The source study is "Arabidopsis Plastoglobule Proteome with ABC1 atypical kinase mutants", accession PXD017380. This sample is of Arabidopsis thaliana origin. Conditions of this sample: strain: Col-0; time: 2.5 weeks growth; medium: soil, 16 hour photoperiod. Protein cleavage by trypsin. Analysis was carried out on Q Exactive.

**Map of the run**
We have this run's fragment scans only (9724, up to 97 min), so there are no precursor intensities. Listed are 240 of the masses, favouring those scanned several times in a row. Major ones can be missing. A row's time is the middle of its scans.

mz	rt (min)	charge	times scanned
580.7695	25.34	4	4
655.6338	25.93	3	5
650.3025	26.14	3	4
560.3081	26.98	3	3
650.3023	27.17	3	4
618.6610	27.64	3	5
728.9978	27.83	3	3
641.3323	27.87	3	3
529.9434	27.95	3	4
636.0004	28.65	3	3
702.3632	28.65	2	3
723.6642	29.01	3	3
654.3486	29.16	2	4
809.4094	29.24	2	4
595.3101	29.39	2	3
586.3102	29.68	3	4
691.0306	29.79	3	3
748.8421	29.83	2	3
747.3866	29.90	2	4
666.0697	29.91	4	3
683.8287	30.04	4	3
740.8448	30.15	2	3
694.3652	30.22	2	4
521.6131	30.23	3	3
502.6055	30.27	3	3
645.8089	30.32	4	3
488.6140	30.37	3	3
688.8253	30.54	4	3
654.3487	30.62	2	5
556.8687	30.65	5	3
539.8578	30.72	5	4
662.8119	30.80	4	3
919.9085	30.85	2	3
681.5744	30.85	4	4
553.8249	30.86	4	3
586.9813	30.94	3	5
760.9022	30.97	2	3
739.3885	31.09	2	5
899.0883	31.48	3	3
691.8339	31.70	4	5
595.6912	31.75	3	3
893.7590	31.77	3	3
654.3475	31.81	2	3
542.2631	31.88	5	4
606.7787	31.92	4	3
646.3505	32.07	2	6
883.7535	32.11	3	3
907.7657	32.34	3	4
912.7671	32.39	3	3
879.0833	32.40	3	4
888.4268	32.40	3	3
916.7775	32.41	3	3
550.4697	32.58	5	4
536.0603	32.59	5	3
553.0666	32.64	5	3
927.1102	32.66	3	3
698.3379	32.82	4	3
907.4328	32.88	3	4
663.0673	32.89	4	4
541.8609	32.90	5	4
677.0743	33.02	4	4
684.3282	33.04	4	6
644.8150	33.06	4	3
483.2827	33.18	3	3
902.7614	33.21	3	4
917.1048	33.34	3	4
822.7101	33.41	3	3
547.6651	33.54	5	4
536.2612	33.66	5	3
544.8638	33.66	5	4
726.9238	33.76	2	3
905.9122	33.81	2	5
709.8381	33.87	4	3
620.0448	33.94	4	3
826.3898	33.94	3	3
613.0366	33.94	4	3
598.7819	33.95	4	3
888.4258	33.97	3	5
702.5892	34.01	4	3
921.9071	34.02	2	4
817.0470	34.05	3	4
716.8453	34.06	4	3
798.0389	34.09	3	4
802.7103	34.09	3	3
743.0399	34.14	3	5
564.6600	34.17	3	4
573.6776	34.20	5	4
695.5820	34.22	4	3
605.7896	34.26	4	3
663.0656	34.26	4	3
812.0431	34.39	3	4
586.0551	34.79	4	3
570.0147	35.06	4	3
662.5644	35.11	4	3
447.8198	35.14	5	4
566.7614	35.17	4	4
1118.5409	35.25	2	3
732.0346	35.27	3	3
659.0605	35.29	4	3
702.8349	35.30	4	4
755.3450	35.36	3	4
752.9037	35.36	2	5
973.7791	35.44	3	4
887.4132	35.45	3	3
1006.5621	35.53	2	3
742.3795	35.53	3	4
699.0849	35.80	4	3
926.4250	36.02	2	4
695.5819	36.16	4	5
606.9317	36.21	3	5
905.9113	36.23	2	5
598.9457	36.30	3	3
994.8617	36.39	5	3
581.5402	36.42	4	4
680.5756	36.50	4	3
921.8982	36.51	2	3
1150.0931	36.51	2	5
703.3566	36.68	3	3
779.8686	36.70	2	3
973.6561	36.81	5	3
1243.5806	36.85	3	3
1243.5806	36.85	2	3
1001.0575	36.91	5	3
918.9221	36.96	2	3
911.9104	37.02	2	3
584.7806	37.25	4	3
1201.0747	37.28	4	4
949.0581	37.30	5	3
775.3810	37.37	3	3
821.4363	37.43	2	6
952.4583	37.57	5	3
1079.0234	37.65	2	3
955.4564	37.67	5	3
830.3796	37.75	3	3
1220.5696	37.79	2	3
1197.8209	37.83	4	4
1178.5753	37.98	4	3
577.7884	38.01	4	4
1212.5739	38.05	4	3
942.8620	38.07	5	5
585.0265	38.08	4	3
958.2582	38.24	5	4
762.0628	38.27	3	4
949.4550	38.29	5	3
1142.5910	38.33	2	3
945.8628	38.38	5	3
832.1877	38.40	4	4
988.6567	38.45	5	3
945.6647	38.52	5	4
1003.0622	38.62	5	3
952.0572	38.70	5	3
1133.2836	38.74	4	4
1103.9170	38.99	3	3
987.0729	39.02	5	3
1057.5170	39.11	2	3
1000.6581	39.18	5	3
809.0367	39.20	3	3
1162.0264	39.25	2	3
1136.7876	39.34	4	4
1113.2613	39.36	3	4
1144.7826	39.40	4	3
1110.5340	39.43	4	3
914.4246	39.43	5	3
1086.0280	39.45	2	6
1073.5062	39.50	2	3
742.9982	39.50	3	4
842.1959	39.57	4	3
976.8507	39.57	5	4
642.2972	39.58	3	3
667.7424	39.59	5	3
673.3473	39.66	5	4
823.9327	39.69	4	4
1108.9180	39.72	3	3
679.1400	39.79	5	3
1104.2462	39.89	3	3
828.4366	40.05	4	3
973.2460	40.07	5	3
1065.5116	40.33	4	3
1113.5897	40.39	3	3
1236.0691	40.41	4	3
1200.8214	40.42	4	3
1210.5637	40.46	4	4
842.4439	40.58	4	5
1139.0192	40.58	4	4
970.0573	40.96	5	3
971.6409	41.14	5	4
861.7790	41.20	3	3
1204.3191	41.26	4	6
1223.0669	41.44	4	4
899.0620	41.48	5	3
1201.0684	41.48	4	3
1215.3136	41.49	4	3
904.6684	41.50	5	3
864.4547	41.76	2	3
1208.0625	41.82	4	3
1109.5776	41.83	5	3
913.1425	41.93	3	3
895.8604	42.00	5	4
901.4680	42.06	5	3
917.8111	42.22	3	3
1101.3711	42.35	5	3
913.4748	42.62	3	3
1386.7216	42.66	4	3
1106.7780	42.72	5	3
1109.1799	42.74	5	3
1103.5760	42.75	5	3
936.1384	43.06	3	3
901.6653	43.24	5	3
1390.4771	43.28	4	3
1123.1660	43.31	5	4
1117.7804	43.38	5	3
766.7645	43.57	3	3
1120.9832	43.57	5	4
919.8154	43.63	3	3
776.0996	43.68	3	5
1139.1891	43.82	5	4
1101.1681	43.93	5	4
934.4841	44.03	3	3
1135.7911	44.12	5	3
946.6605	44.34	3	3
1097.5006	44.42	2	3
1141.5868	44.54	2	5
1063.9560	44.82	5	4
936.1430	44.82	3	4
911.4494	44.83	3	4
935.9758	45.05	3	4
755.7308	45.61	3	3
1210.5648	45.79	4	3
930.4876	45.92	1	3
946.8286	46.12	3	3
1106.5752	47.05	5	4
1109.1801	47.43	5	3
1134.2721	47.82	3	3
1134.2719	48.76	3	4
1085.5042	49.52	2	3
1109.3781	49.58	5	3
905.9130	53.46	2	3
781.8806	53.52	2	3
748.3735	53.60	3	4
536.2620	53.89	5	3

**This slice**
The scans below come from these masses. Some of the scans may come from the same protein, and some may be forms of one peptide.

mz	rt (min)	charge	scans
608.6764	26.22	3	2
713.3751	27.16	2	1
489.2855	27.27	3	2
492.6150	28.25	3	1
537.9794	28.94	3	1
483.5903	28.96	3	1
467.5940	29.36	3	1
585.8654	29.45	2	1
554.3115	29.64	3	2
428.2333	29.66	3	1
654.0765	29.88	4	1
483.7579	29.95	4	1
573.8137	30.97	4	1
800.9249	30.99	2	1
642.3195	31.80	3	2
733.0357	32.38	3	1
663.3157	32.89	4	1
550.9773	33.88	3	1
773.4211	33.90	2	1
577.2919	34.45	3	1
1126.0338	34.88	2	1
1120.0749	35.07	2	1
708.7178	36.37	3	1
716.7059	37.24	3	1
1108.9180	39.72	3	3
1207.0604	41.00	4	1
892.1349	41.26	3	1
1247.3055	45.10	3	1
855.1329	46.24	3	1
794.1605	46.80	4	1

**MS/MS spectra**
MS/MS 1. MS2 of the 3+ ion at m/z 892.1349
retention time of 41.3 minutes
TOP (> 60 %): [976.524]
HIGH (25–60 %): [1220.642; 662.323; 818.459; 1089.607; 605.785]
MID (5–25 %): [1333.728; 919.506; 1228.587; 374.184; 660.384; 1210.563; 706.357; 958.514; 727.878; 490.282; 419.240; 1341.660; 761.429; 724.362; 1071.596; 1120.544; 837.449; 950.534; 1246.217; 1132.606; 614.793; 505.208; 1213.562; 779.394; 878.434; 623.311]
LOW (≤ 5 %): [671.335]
Suggested sequence: EMLMPKDPNATIIMLGTGTGIAPFR
Confidence in the match: 0.99
Could also be: none in contention
Source protein: Ferredoxin--NADP reductase, leaf isozyme 1, chloroplastic (LFNR1, Q9FKW6)
Peak annotations:
  419.240 y3 +PFR
  490.282 y4 +A
  660.384 y6 +GI
  761.429 y7 +T
  818.459 y8 +G
  919.506 y9 +T
  976.524 y10 +G
  1089.607 y11 +L
  1220.642 y12 +M
  1333.728 y13 +I
  505.208 b4
  1228.587 b11
  614.793 b11^2
  1341.660 b12 +I
  671.335 b12^2
  727.878 b13^2 +I
  878.434 b16^2 +MLG
  958.514 y10-H2O
  1071.596 y11-H2O
  1210.563 b11-H2O
  605.785 b11-H2O^2
  662.323 b12-H2O^2

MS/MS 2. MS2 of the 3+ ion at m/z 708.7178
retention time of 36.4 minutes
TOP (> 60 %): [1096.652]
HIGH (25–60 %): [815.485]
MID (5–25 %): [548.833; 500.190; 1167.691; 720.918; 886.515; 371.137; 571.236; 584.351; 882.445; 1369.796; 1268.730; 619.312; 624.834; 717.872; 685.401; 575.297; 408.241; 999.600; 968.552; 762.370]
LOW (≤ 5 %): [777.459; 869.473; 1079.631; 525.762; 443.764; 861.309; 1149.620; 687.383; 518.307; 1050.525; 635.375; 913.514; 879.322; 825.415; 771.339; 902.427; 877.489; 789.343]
Suggested sequence: [+42.0106]-AGEAEALATTAPLAPVTSQRK
Confidence in the match: 0.99
Could also be: none in contention
Source protein: Probable peroxygenase 3 (PXG3, O22788)
Peak annotations:
  518.307 y4
  815.485 y7 +PVT
  408.241 y7^2
  886.515 y8 +A
  443.764 y8^2
  999.600 y9 +L
  1096.652 y10 +P
  548.833 y10^2
  1167.691 y11 +A
  584.351 y11^2
  1268.730 y12 +T
  1369.796 y13 +T
  685.401 y13^2
  720.918 y14^2 +A
  777.459 y15^2 +L
  877.489 y17^2 +EA
  500.190 b5
  571.236 b6 +A
  869.473 y8-NH3
  1079.631 y10-NH3
  968.552 y19-H2O^2

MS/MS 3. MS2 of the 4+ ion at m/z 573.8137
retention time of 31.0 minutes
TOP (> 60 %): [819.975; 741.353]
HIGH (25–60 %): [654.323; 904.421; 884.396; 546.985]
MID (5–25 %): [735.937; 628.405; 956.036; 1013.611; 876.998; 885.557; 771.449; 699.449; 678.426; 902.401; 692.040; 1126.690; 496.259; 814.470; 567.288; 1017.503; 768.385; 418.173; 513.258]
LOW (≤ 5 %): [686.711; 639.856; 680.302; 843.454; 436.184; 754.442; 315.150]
Suggested sequence: AFYGTNPADTKLKADAPGLITK
Confidence in the match: 0.99
Could also be: none in contention
Source protein: Allene oxide synthase, chloroplastic (CYP74A, Q96242)
Peak annotations:
  628.405 y6
  699.449 y7 +A
  814.470 y8 +D
  1013.611 y10 +KA
  1126.690 y11 +L
  678.426 y13^2 +TK
  735.937 y14^2 +D
  771.449 y15^2 +A
  819.975 y16^2 +P
  546.985 y16^3
  876.998 y17^2 +N
  956.036 y19^2 +GT
  692.040 y20^3 +Y
  436.184 int. YGTN

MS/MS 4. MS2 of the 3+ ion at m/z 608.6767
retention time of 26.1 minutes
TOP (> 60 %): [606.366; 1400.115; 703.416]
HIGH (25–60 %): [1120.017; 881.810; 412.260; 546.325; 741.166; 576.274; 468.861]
Suggested sequence: TFIEKNPPPPPPPPPAK
Confidence in the match: 0.90
Could also be: none in contention
Source protein: NAD(P)H-quinone oxidoreductase subunit S, chloroplastic (ndhS, Q9T0A4)
Peak annotations:
  412.260 y4
  606.366 y6 +PP
  703.416 y7 +P
  546.325 y11^2

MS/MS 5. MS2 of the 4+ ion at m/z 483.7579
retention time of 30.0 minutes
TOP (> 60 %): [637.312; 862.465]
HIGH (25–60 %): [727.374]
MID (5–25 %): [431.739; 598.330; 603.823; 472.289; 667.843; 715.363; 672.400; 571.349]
Suggested sequence: VRNDLEETLPKPYMAR
Confidence in the match: 0.90
Could also be: none in contention
Source protein: Probable peroxygenase 3 (PXG3, O22788)
Peak annotations:
  637.312 y5
  862.465 y7 +PK
  431.739 y7^2
  667.843 y11^2
  598.330 b5
  727.374 b6 +E

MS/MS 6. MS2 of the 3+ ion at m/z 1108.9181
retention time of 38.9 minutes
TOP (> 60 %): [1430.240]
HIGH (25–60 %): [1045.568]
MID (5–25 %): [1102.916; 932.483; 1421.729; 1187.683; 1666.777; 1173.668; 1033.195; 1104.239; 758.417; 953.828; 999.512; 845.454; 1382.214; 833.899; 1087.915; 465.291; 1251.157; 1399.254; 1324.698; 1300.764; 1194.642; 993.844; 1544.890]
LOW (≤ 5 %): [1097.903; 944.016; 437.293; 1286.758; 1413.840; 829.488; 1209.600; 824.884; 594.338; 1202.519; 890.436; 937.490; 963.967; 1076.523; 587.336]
Suggested sequence: SLPVDSAN[+0.9840]QNPVSEIDLELVTEAATWLRKK
Confidence in the match: 0.30
Could also be: SLPVDSANQN[+0.9840]PVSEIDLELVTEAATWLRKK (0.15); SLPVDSANQ[+0.9840]NPVSEIDLELVTEAATWLRKK (0.10); SLPVDSANQNPVSEIDLELVTEAATWLRKK with an M+1 precursor (0.05)
Deamidation and a 13C precursor both add about 1 Da.
Source protein: Inositol 1,3,4-trisphosphate 5/6-kinase 4 (ITPK4, O80568), if the peptide is right
Peak annotations (top candidate):
  1544.890 y13
  829.488 y14^2 +L
  1102.916 prec-H2O^3

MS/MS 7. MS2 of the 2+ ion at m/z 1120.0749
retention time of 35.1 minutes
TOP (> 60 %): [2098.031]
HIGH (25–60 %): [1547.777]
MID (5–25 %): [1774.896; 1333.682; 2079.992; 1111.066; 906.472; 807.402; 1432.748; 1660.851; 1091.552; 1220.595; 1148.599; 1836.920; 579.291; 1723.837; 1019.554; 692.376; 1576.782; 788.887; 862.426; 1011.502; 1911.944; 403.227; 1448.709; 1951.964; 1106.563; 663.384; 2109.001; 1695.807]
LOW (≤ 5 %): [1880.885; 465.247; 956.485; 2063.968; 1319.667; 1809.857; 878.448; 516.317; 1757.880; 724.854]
Suggested sequence: IKVLQAQDDIVNAM[+15.9949]KDQAAK, carrying an aluminium ion in place of three protons (+23.958 Da) at an undetermined site
Confidence in the match: 0.40
Could also be: none in contention
Source protein: V-type proton ATPase subunit E1 (VHA-E1, Q39258), if the peptide is right
Peak annotations:
  807.402 y7
  878.448 y8 +A
  1091.552 y10 +VN
  1319.667 y12 +DI
  1148.599 b10
  1432.748 b13 +VNA
  1011.502 b18^2
  1880.885 y17-H2O
  2109.001 y19-NH3
  1111.066 prec-H2O^2

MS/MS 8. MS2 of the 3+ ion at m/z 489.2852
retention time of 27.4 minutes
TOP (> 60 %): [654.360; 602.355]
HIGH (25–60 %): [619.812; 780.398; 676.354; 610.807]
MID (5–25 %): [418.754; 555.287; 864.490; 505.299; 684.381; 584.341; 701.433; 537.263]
Suggested sequence: ITREPGPLPGISTK
Confidence in the match: 0.60
Could also be: none in contention
Source protein: Probable lactoylglutathione lyase, chloroplastic (At1g67280, Q8W593), if the peptide is right
Peak annotations:
  505.299 y5
  602.355 y6 +P
  654.360 b6
  864.490 b8 +PL
  584.341 y6-H2O

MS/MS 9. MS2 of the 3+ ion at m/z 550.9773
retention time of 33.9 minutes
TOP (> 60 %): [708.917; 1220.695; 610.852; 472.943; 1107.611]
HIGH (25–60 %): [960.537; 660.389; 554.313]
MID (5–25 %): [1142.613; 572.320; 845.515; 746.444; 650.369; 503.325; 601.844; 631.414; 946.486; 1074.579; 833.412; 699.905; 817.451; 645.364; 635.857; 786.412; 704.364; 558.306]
Suggested sequence: SFPVLFDVDKVEKK
Confidence in the match: 0.99
Could also be: none in contention
Source protein: Allene oxide synthase, chloroplastic (CYP74A, Q96242)
Peak annotations:
  503.325 y4
  631.414 y5 +K
  746.444 y6 +D
  845.515 y7 +V
  960.537 y8 +D
  1107.611 y9 +F
  554.313 y9^2
  1220.695 y10 +L
  610.852 y10^2
  660.389 y11^2 +V
  708.917 y12^2 +P
  472.943 y12^3
  601.844 y10-H2O^2
  699.905 y12-H2O^2

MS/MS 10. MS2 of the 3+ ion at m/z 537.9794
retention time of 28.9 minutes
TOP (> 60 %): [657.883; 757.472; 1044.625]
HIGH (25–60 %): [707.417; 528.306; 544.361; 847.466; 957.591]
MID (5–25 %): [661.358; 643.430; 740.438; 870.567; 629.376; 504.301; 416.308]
Suggested sequence: TPVGGGVSSLNVQLRK
Confidence in the match: 0.99
Could also be: none in contention
Source protein: hypothetical protein (AT9943_LOCUS17567, A0A7G2F3G0)
Peak annotations:
  544.361 y4
  643.430 y5 +V
  757.472 y6 +N
  870.567 y7 +L
  957.591 y8 +S
  1044.625 y9 +S
  629.376 y12^2 +GGV
  657.883 y13^2 +G
  707.417 y14^2 +V
  504.301 y15^3 +P

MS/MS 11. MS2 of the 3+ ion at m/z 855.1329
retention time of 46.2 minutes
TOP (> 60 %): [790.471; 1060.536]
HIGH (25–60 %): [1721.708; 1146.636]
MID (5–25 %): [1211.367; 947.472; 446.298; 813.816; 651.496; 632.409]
Suggested sequence: ALLGSM[+15.9949]TEQIMLLENIGTSVLVSK
Confidence in the match: 0.55
Could also be: none in contention
Source protein: Plastoglobule-localized metallopeptidase 48, chloroplastic (PGM48, Q9LSC4), if the peptide is right
Peak annotations:
  446.298 y4
  790.471 y8
  1146.636 y11 +ENI
  1060.536 b10

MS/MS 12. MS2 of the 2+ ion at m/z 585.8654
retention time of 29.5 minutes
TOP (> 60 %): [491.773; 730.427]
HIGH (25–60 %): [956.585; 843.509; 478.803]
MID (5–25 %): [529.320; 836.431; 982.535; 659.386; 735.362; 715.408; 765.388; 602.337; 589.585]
Suggested sequence: LTLIALRNEK
Confidence in the match: 0.99
Could also be: none in contention
Source protein: hypothetical protein (AT9943_LOCUS17567, A0A7G2F3G0)
Peak annotations:
  659.386 y5
  730.427 y6 +A
  843.509 y7 +I
  956.585 y8 +L
  478.803 y8^2
  529.320 y9^2 +T

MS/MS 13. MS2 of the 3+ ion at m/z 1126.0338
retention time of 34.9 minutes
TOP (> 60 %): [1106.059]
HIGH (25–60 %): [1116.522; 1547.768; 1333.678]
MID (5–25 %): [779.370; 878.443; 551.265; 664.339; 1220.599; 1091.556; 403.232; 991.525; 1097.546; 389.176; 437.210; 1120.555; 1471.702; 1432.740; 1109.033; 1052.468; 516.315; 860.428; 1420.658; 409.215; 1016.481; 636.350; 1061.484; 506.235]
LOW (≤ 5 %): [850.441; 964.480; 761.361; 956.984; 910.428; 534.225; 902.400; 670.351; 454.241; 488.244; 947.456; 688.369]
Suggested sequence: no confident match

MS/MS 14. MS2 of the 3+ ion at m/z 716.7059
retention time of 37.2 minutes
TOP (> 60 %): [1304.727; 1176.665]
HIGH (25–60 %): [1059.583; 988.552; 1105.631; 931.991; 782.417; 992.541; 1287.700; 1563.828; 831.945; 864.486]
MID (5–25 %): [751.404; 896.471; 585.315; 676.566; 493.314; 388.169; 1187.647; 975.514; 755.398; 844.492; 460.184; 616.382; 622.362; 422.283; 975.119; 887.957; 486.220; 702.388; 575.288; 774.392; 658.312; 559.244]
Suggested sequence: ADVAEVC[+57.0215]VQALQLEEAKFK
Confidence in the match: 0.99
Could also be: none in contention
Source protein: Uncharacterized protein At2g37660, chloroplastic (At2g37660, O80934)
Peak annotations:
  422.283 y3 +KFK
  493.314 y4 +A
  622.362 y5 +E
  751.404 y6 +E
  864.486 y7 +L
  992.541 y8 +Q
  1105.631 y9 +L
  1176.665 y10 +A
  1304.727 y11 +Q
  1563.828 y13 +C[+57.0215]V
  782.417 y13^2
  831.945 y14^2 +V
  896.471 y15^2 +E
  931.991 y16^2 +A
  486.220 b5
  975.514 y8-NH3
  1287.700 y11-NH3
  887.957 y15-NH3^2
  388.169 int. C[+57.0215]VQ
Likely co-fragmented peptide: FVQAGSEVSALLGR (2+, m/z 717.39): y6 616.382, y8 844.492, y10 988.552, y11 1059.583, y12 1187.647

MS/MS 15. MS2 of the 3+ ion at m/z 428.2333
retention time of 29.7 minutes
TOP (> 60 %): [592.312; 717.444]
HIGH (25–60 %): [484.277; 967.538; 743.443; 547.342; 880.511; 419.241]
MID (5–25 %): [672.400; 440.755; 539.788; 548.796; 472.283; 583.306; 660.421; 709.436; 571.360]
Suggested sequence: VSESYGLKFPR
Confidence in the match: 0.99
Could also be: none in contention
Source protein: Uncharacterized aarF domain-containing protein kinase At5g05200, chloroplastic (At5g05200, Q9ASX5)
Peak annotations:
  419.241 y3 +FPR
  547.342 y4 +K
  660.421 y5 +L
  717.444 y6 +G
  880.511 y7 +Y
  440.755 y7^2
  967.538 y8 +S
  484.277 y8^2
  548.796 y9^2 +E
  592.312 y10^2 +S
  539.788 y9-H2O^2
  583.306 y10-H2O^2

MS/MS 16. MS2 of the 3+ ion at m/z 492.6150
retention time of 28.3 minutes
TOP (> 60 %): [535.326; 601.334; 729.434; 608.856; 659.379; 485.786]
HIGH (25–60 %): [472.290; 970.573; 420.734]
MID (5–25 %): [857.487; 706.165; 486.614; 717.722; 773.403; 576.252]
Suggested sequence: GTTFVLQKETVPR
Confidence in the match: 0.99
Could also be: none in contention
Source protein: Probable plastid-lipid-associated protein 12, chloroplastic (PAP12, Q8LAP6)
Peak annotations:
  472.290 y4
  601.334 y5 +E
  729.434 y6 +K
  857.487 y7 +Q
  970.573 y8 +L
  485.786 y8^2
  535.326 y9^2 +V
  608.856 y10^2 +F
  659.379 y11^2 +T
  420.734 y7-NH3^2
  486.614 prec-H2O^3

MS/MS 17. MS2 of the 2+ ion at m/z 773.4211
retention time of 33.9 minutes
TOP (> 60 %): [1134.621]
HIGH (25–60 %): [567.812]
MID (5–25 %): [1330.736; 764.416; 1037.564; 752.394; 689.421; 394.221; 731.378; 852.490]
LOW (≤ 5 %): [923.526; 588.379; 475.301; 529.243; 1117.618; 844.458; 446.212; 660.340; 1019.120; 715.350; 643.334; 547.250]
Suggested sequence: QSPVPNAYTLAISGK
Confidence in the match: 0.99
Could also be: none in contention
Source protein: Plastoglobule-localized metallopeptidase 48, chloroplastic (PGM48, Q9LSC4)
Peak annotations:
  588.379 y6
  689.421 y7 +T
  852.490 y8 +Y
  923.526 y9 +A
  1037.564 y10 +N
  1134.621 y11 +P
  567.812 y11^2
  1330.736 y13 +PV
  764.416 prec-H2O^2
  547.250 int. PNAYT
  660.340 int. PNAYTL

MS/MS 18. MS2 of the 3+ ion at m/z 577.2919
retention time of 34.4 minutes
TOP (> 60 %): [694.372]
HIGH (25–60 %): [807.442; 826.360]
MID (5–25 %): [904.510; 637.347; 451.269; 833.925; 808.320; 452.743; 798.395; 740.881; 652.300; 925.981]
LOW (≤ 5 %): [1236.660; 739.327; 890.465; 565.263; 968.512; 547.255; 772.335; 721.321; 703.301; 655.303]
Suggested sequence: SYDKASSSPLGWYIR
Confidence in the match: 0.99
Could also be: none in contention
Source protein: Plastoglobule-localized metallopeptidase 48, chloroplastic (PGM48, Q9LSC4)
Peak annotations:
  451.269 y3 +YIR
  637.347 y4 +W
  694.372 y5 +G
  807.442 y6 +L
  904.510 y7 +P
  1236.660 y11
  565.263 b5
  652.300 b6 +S
  739.327 b7 +S
  826.360 b8 +S
  547.255 b11^2 +PLG
  721.321 b7-H2O

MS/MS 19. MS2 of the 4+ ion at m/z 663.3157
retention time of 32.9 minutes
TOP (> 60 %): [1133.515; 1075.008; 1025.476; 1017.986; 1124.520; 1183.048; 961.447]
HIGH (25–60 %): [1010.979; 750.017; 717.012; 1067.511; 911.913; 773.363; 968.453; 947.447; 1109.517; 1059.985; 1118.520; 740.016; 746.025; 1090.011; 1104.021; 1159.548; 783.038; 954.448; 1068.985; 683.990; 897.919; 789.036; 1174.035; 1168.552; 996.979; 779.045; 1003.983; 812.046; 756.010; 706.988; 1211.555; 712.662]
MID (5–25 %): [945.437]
Suggested sequence: unknown

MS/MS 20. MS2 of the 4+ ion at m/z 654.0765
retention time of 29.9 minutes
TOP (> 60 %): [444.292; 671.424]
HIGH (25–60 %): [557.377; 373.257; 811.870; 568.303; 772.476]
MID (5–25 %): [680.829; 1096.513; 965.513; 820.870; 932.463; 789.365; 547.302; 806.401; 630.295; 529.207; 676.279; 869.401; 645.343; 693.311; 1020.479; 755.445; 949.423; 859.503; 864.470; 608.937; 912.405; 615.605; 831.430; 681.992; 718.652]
Suggested sequence: QC[+57.0215]KEFIKNDNTFDNSTNIAVVR
Confidence in the match: 0.90
Could also be: none in contention
Source protein: Uncharacterized methyltransferase At2g41040, chloroplastic (At2g41040, Q0WPT7)
Peak annotations:
  373.257 y3 +VVR
  444.292 y4 +A
  557.377 y5 +I
  671.424 y6 +N
  772.476 y7 +T
  859.503 y8 +S
  693.311 b5
  806.401 b6 +I
  820.870 b13^2
  755.445 y7-NH3
  529.207 b4-NH3
  676.279 b5-NH3
  789.365 b6-NH3
  630.295 b10-H2O^2
  680.829 b11-H2O^2
  811.870 b13-H2O^2
  912.405 b15-H2O^2

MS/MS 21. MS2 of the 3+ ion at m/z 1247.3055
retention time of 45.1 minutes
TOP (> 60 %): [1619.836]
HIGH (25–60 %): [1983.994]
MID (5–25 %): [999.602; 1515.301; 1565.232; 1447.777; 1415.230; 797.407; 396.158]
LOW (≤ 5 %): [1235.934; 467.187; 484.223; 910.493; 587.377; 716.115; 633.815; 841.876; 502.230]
Suggested sequence: QSQSAPLTVEEQIMTIYTGTNGYLDGLEIGQVRK
Confidence in the match: 0.60
Could also be: none in contention
Source protein: ATP synthase subunit alpha, chloroplastic (atpA, P56757), if the peptide is right
Peak annotations:
  999.602 y9
  1447.777 y13
  1983.994 y18
  1619.836 y29^2
  502.230 b5
  484.223 b5-H2O

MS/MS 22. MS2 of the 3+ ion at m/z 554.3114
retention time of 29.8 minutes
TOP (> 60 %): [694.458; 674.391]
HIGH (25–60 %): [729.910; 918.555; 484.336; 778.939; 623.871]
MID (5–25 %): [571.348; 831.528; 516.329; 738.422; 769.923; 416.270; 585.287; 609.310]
Suggested sequence: NAQTSQLSHPLPVLR
Confidence in the match: 0.99
Could also be: none in contention
Source protein: Plastoglobule-localized metallopeptidase 48, chloroplastic (PGM48, Q9LSC4)
Peak annotations:
  694.458 y6
  831.528 y7 +H
  416.270 y7^2
  918.555 y8 +S
  516.329 y9^2 +L
  623.871 y11^2 +SQ
  674.391 y12^2 +T
  738.422 y13^2 +Q
  571.348 y10-H2O^2
  729.910 y13-NH3^2

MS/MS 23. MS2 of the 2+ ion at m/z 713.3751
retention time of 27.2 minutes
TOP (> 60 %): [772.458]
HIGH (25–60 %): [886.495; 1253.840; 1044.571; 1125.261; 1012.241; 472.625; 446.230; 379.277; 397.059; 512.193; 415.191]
Suggested sequence: AFYGTNPADTKLK
Confidence in the match: 0.90
Could also be: none in contention
Source protein: Allene oxide synthase, chloroplastic (CYP74A, Q96242)
Peak annotations:
  772.458 y7
  886.495 y8 +N
  1044.571 y10 +GT

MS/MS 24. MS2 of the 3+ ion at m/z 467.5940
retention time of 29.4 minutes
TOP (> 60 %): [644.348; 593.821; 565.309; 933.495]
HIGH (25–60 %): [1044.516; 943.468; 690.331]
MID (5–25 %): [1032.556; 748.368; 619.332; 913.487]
Suggested sequence: ITGPVGKEMLMPK
Confidence in the match: 0.50
Could also be: LTGPVGKEMLMPK (0.50)
The sequence fits with Ile and with Leu.
Source protein: Ferredoxin--NADP reductase, leaf isozyme 1, chloroplastic (LFNR1, Q9FKW6) (or a close relative)
Peak annotations (top candidate):
  619.332 y5
  748.368 y6 +E
  933.495 y8 +GK
  1032.556 y9 +V
  565.309 y10^2 +P
  593.821 y11^2 +G
  644.348 y12^2 +T
  913.487 b9

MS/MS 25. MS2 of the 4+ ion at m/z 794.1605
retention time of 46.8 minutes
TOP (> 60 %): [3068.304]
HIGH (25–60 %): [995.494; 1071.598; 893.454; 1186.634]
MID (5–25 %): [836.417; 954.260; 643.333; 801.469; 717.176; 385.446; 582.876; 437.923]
Suggested sequence: SIIEEALVTVEGFNGGEEIDPVKLDGTWR
Confidence in the match: 0.60
Could also be: none in contention
Source protein: Probable plastid-lipid-associated protein 10, chloroplastic (PAP10, Q8W4F1), if the peptide is right
Peak annotations:
  1071.598 y9
  1186.634 y10 +D
  836.417 y15^2
  893.454 y16^2 +N
  995.494 y18^2 +GF
  643.333 b6

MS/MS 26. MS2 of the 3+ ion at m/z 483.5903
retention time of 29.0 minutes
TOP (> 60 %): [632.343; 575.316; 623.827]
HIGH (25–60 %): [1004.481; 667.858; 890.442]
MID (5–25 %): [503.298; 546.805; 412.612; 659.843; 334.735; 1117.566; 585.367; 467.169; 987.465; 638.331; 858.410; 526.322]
Suggested sequence: GGANGSLRFEAELK
Confidence in the match: 0.90
Could also be: none in contention
Source protein: L-ascorbate peroxidase T, chloroplastic (APXT, Q42593)
Peak annotations:
  503.298 y8^2
  546.805 y9^2 +S
  575.316 y10^2 +G
  632.343 y11^2 +N
  667.858 y12^2 +A
  623.827 y11-NH3^2

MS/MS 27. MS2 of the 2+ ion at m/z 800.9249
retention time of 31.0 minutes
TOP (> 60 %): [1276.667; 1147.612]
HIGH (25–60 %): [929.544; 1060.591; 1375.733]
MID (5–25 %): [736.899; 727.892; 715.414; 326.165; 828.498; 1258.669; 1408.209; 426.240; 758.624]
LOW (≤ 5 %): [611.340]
Suggested sequence: GAPVESMTLNQQVVK
Confidence in the match: 0.99
Could also be: none in contention
Source protein: GDSL esterase/lipase ESM1 (ESM1, Q9LJG3)
Peak annotations:
  715.414 y6
  828.498 y7 +L
  929.544 y8 +T
  1060.591 y9 +M
  1147.612 y10 +S
  1276.667 y11 +E
  1375.733 y12 +V
  736.899 y13^2 +P
  1258.669 y11-H2O
  727.892 y13-H2O^2

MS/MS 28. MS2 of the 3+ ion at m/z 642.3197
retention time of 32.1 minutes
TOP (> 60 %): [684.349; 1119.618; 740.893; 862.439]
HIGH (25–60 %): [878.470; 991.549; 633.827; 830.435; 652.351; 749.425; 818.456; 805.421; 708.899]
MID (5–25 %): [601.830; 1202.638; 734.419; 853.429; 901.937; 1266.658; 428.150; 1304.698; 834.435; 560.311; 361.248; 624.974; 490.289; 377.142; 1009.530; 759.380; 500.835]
Suggested sequence: SNGGELTM[+15.9949]GAIEKMELTK
Confidence in the match: 0.99
Could also be: none in contention
Source protein: Allene oxide synthase, chloroplastic (CYP74A, Q96242)
Peak annotations:
  361.248 y3 +LTK
  490.289 y4 +E
  749.425 y6 +KM
  878.470 y7 +E
  991.549 y8 +I
  1119.618 y10 +GA
  560.311 y10^2
  1266.658 y11 +M[+15.9949]
  633.827 y11^2
  684.349 y12^2 +T
  740.893 y13^2 +L
  805.421 y14^2 +E
  862.439 y16^2 +GG
  601.830 y11-CH4SO^2
  652.351 y12-CH4SO^2
  708.899 y13-CH4SO^2
  830.435 y16-CH4SO^2
  853.429 y16-H2O^2
  428.150 b5-NH3

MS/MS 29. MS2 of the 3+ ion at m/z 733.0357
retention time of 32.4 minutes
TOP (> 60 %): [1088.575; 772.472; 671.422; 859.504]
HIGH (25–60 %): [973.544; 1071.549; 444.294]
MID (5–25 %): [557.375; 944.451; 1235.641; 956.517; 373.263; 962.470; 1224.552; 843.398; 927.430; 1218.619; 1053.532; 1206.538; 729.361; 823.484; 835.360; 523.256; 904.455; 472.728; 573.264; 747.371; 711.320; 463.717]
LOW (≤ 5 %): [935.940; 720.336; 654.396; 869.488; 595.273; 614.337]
Relative to scan 20, this peptide measures about 416.19 Da lighter. The peaks in common include that scan's y4, y5, y6, y7 and y8.
Suggested sequence: EFIKNDNTFDNSTNIAVVR
Confidence in the match: 0.99
Could also be: none in contention
Source protein: Uncharacterized methyltransferase At2g41040, chloroplastic (At2g41040, Q0WPT7)
Peak annotations:
  444.294 y4
  557.375 y5 +I
  671.422 y6 +N
  772.472 y7 +T
  859.504 y8 +S
  973.544 y9 +N
  1088.575 y10 +D
  1235.641 y11 +F
  904.455 y16^2
  747.371 b6
  962.470 b8 +NT
  1224.552 b10 +FD
  654.396 y6-NH3
  956.517 y9-NH3
  1071.549 y10-NH3
  1218.619 y11-NH3
  614.337 b5-H2O
  729.361 b6-H2O
  843.398 b7-H2O
  944.451 b8-H2O
  472.728 b8-H2O^2
  1206.538 b10-H2O

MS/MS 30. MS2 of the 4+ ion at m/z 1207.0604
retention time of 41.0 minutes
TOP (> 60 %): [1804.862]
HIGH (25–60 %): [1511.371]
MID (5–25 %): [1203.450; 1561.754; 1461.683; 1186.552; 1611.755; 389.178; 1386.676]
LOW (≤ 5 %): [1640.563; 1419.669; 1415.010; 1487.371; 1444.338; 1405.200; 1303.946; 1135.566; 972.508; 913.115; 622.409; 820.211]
Suggested sequence: not identified

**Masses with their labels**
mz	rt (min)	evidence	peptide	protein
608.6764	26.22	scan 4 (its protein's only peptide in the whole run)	TFIEKNPPPPPPPPPAK	ndhS (rests on one peptide)
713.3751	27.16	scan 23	AFYGTNPADTKLK	CYP74A
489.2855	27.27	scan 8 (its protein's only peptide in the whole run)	ITREPGPLPGISTK (uncertain)	At1g67280, if the peptide is right (rests on one peptide)
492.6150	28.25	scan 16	GTTFVLQKETVPR	PAP12
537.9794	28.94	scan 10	TPVGGGVSSLNVQLRK	hypothetical protein (A0A7G2F3G0)
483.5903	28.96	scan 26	GGANGSLRFEAELK	APXT
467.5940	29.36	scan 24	ITGPVGKEMLMPK (I or L uncertain)	LFNR1 (or a close relative)
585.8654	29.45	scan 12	LTLIALRNEK	hypothetical protein (A0A7G2F3G0)
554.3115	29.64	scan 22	NAQTSQLSHPLPVLR	PGM48
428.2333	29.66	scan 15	VSESYGLKFPR	At5g05200
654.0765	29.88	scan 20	QC[+57.0215]KEFIKNDNTFDNSTNIAVVR	At2g41040
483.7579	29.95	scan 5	VRNDLEETLPKPYMAR	PXG3
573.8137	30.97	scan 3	AFYGTNPADTKLKADAPGLITK	CYP74A
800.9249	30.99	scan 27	GAPVESMTLNQQVVK	ESM1
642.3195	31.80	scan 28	SNGGELTM[+15.9949]GAIEKMELTK	CYP74A
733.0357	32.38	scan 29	EFIKNDNTFDNSTNIAVVR	At2g41040
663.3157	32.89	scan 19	unlabelled	-
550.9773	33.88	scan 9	SFPVLFDVDKVEKK	CYP74A
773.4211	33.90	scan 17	QSPVPNAYTLAISGK	PGM48
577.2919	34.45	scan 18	SYDKASSSPLGWYIR	PGM48
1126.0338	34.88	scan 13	unlabelled	-
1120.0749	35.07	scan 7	IKVLQAQDDIVNAM[+15.9949]KDQAAK and an aluminium ion in place of three protons (+23.958 Da), position not fixed by the fragments (only a guess)	VHA-E1, if the peptide is right
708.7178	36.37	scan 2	[+42.0106]-AGEAEALATTAPLAPVTSQRK	PXG3
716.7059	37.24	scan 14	ADVAEVC[+57.0215]VQALQLEEAKFK	At2g37660
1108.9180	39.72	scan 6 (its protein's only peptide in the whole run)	SLPVDSAN[+0.9840]QNPVSEIDLELVTEAATWLRKK (only a guess)	ITPK4, if the peptide is right (rests on one peptide)
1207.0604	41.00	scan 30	unlabelled	-
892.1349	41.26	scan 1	EMLMPKDPNATIIMLGTGTGIAPFR	LFNR1
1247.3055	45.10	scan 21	QSQSAPLTVEEQIMTIYTGTNGYLDGLEIGQVRK (uncertain)	atpA, if the peptide is right
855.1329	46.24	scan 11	ALLGSM[+15.9949]TEQIMLLENIGTSVLVSK (uncertain)	PGM48, if the peptide is right
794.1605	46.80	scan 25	SIIEEALVTVEGFNGGEEIDPVKLDGTWR (uncertain)	PAP10, if the peptide is right

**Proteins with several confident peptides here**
- Scans 1 and 24: 2 peptides of Ferredoxin--NADP reductase, leaf isozyme 1, chloroplastic (LFNR1, Q9FKW6). These scans cover residues 193-224 of its 360 residues. 1 of the peptides could also come from a close relative.
- Scans 2 and 5: 2 peptides of Probable peroxygenase 3 (PXG3, O22788). These scans cover residues 2-38 of its 236 residues.
- Scans 3, 9, 23 and 28: 4 peptides of Allene oxide synthase, chloroplastic (CYP74A, Q96242). These scans cover residues 121-134, 224-245 and 358-375 of its 518 residues.
- Scans 10 and 12: 2 peptides of hypothetical protein (AT9943_LOCUS17567, A0A7G2F3G0). These scans cover residues 102-117 and 620-629 of its 752 residues.
- Scans 17, 18 and 22: 3 peptides of Plastoglobule-localized metallopeptidase 48, chloroplastic (PGM48, Q9LSC4). These scans cover residues 152-166 and 286-315 of its 344 residues. Scan 11 may belong here too.
- Scans 20 and 29: 2 peptides of Uncharacterized methyltransferase At2g41040, chloroplastic (At2g41040, Q0WPT7). These scans cover residues 223-244 of its 352 residues.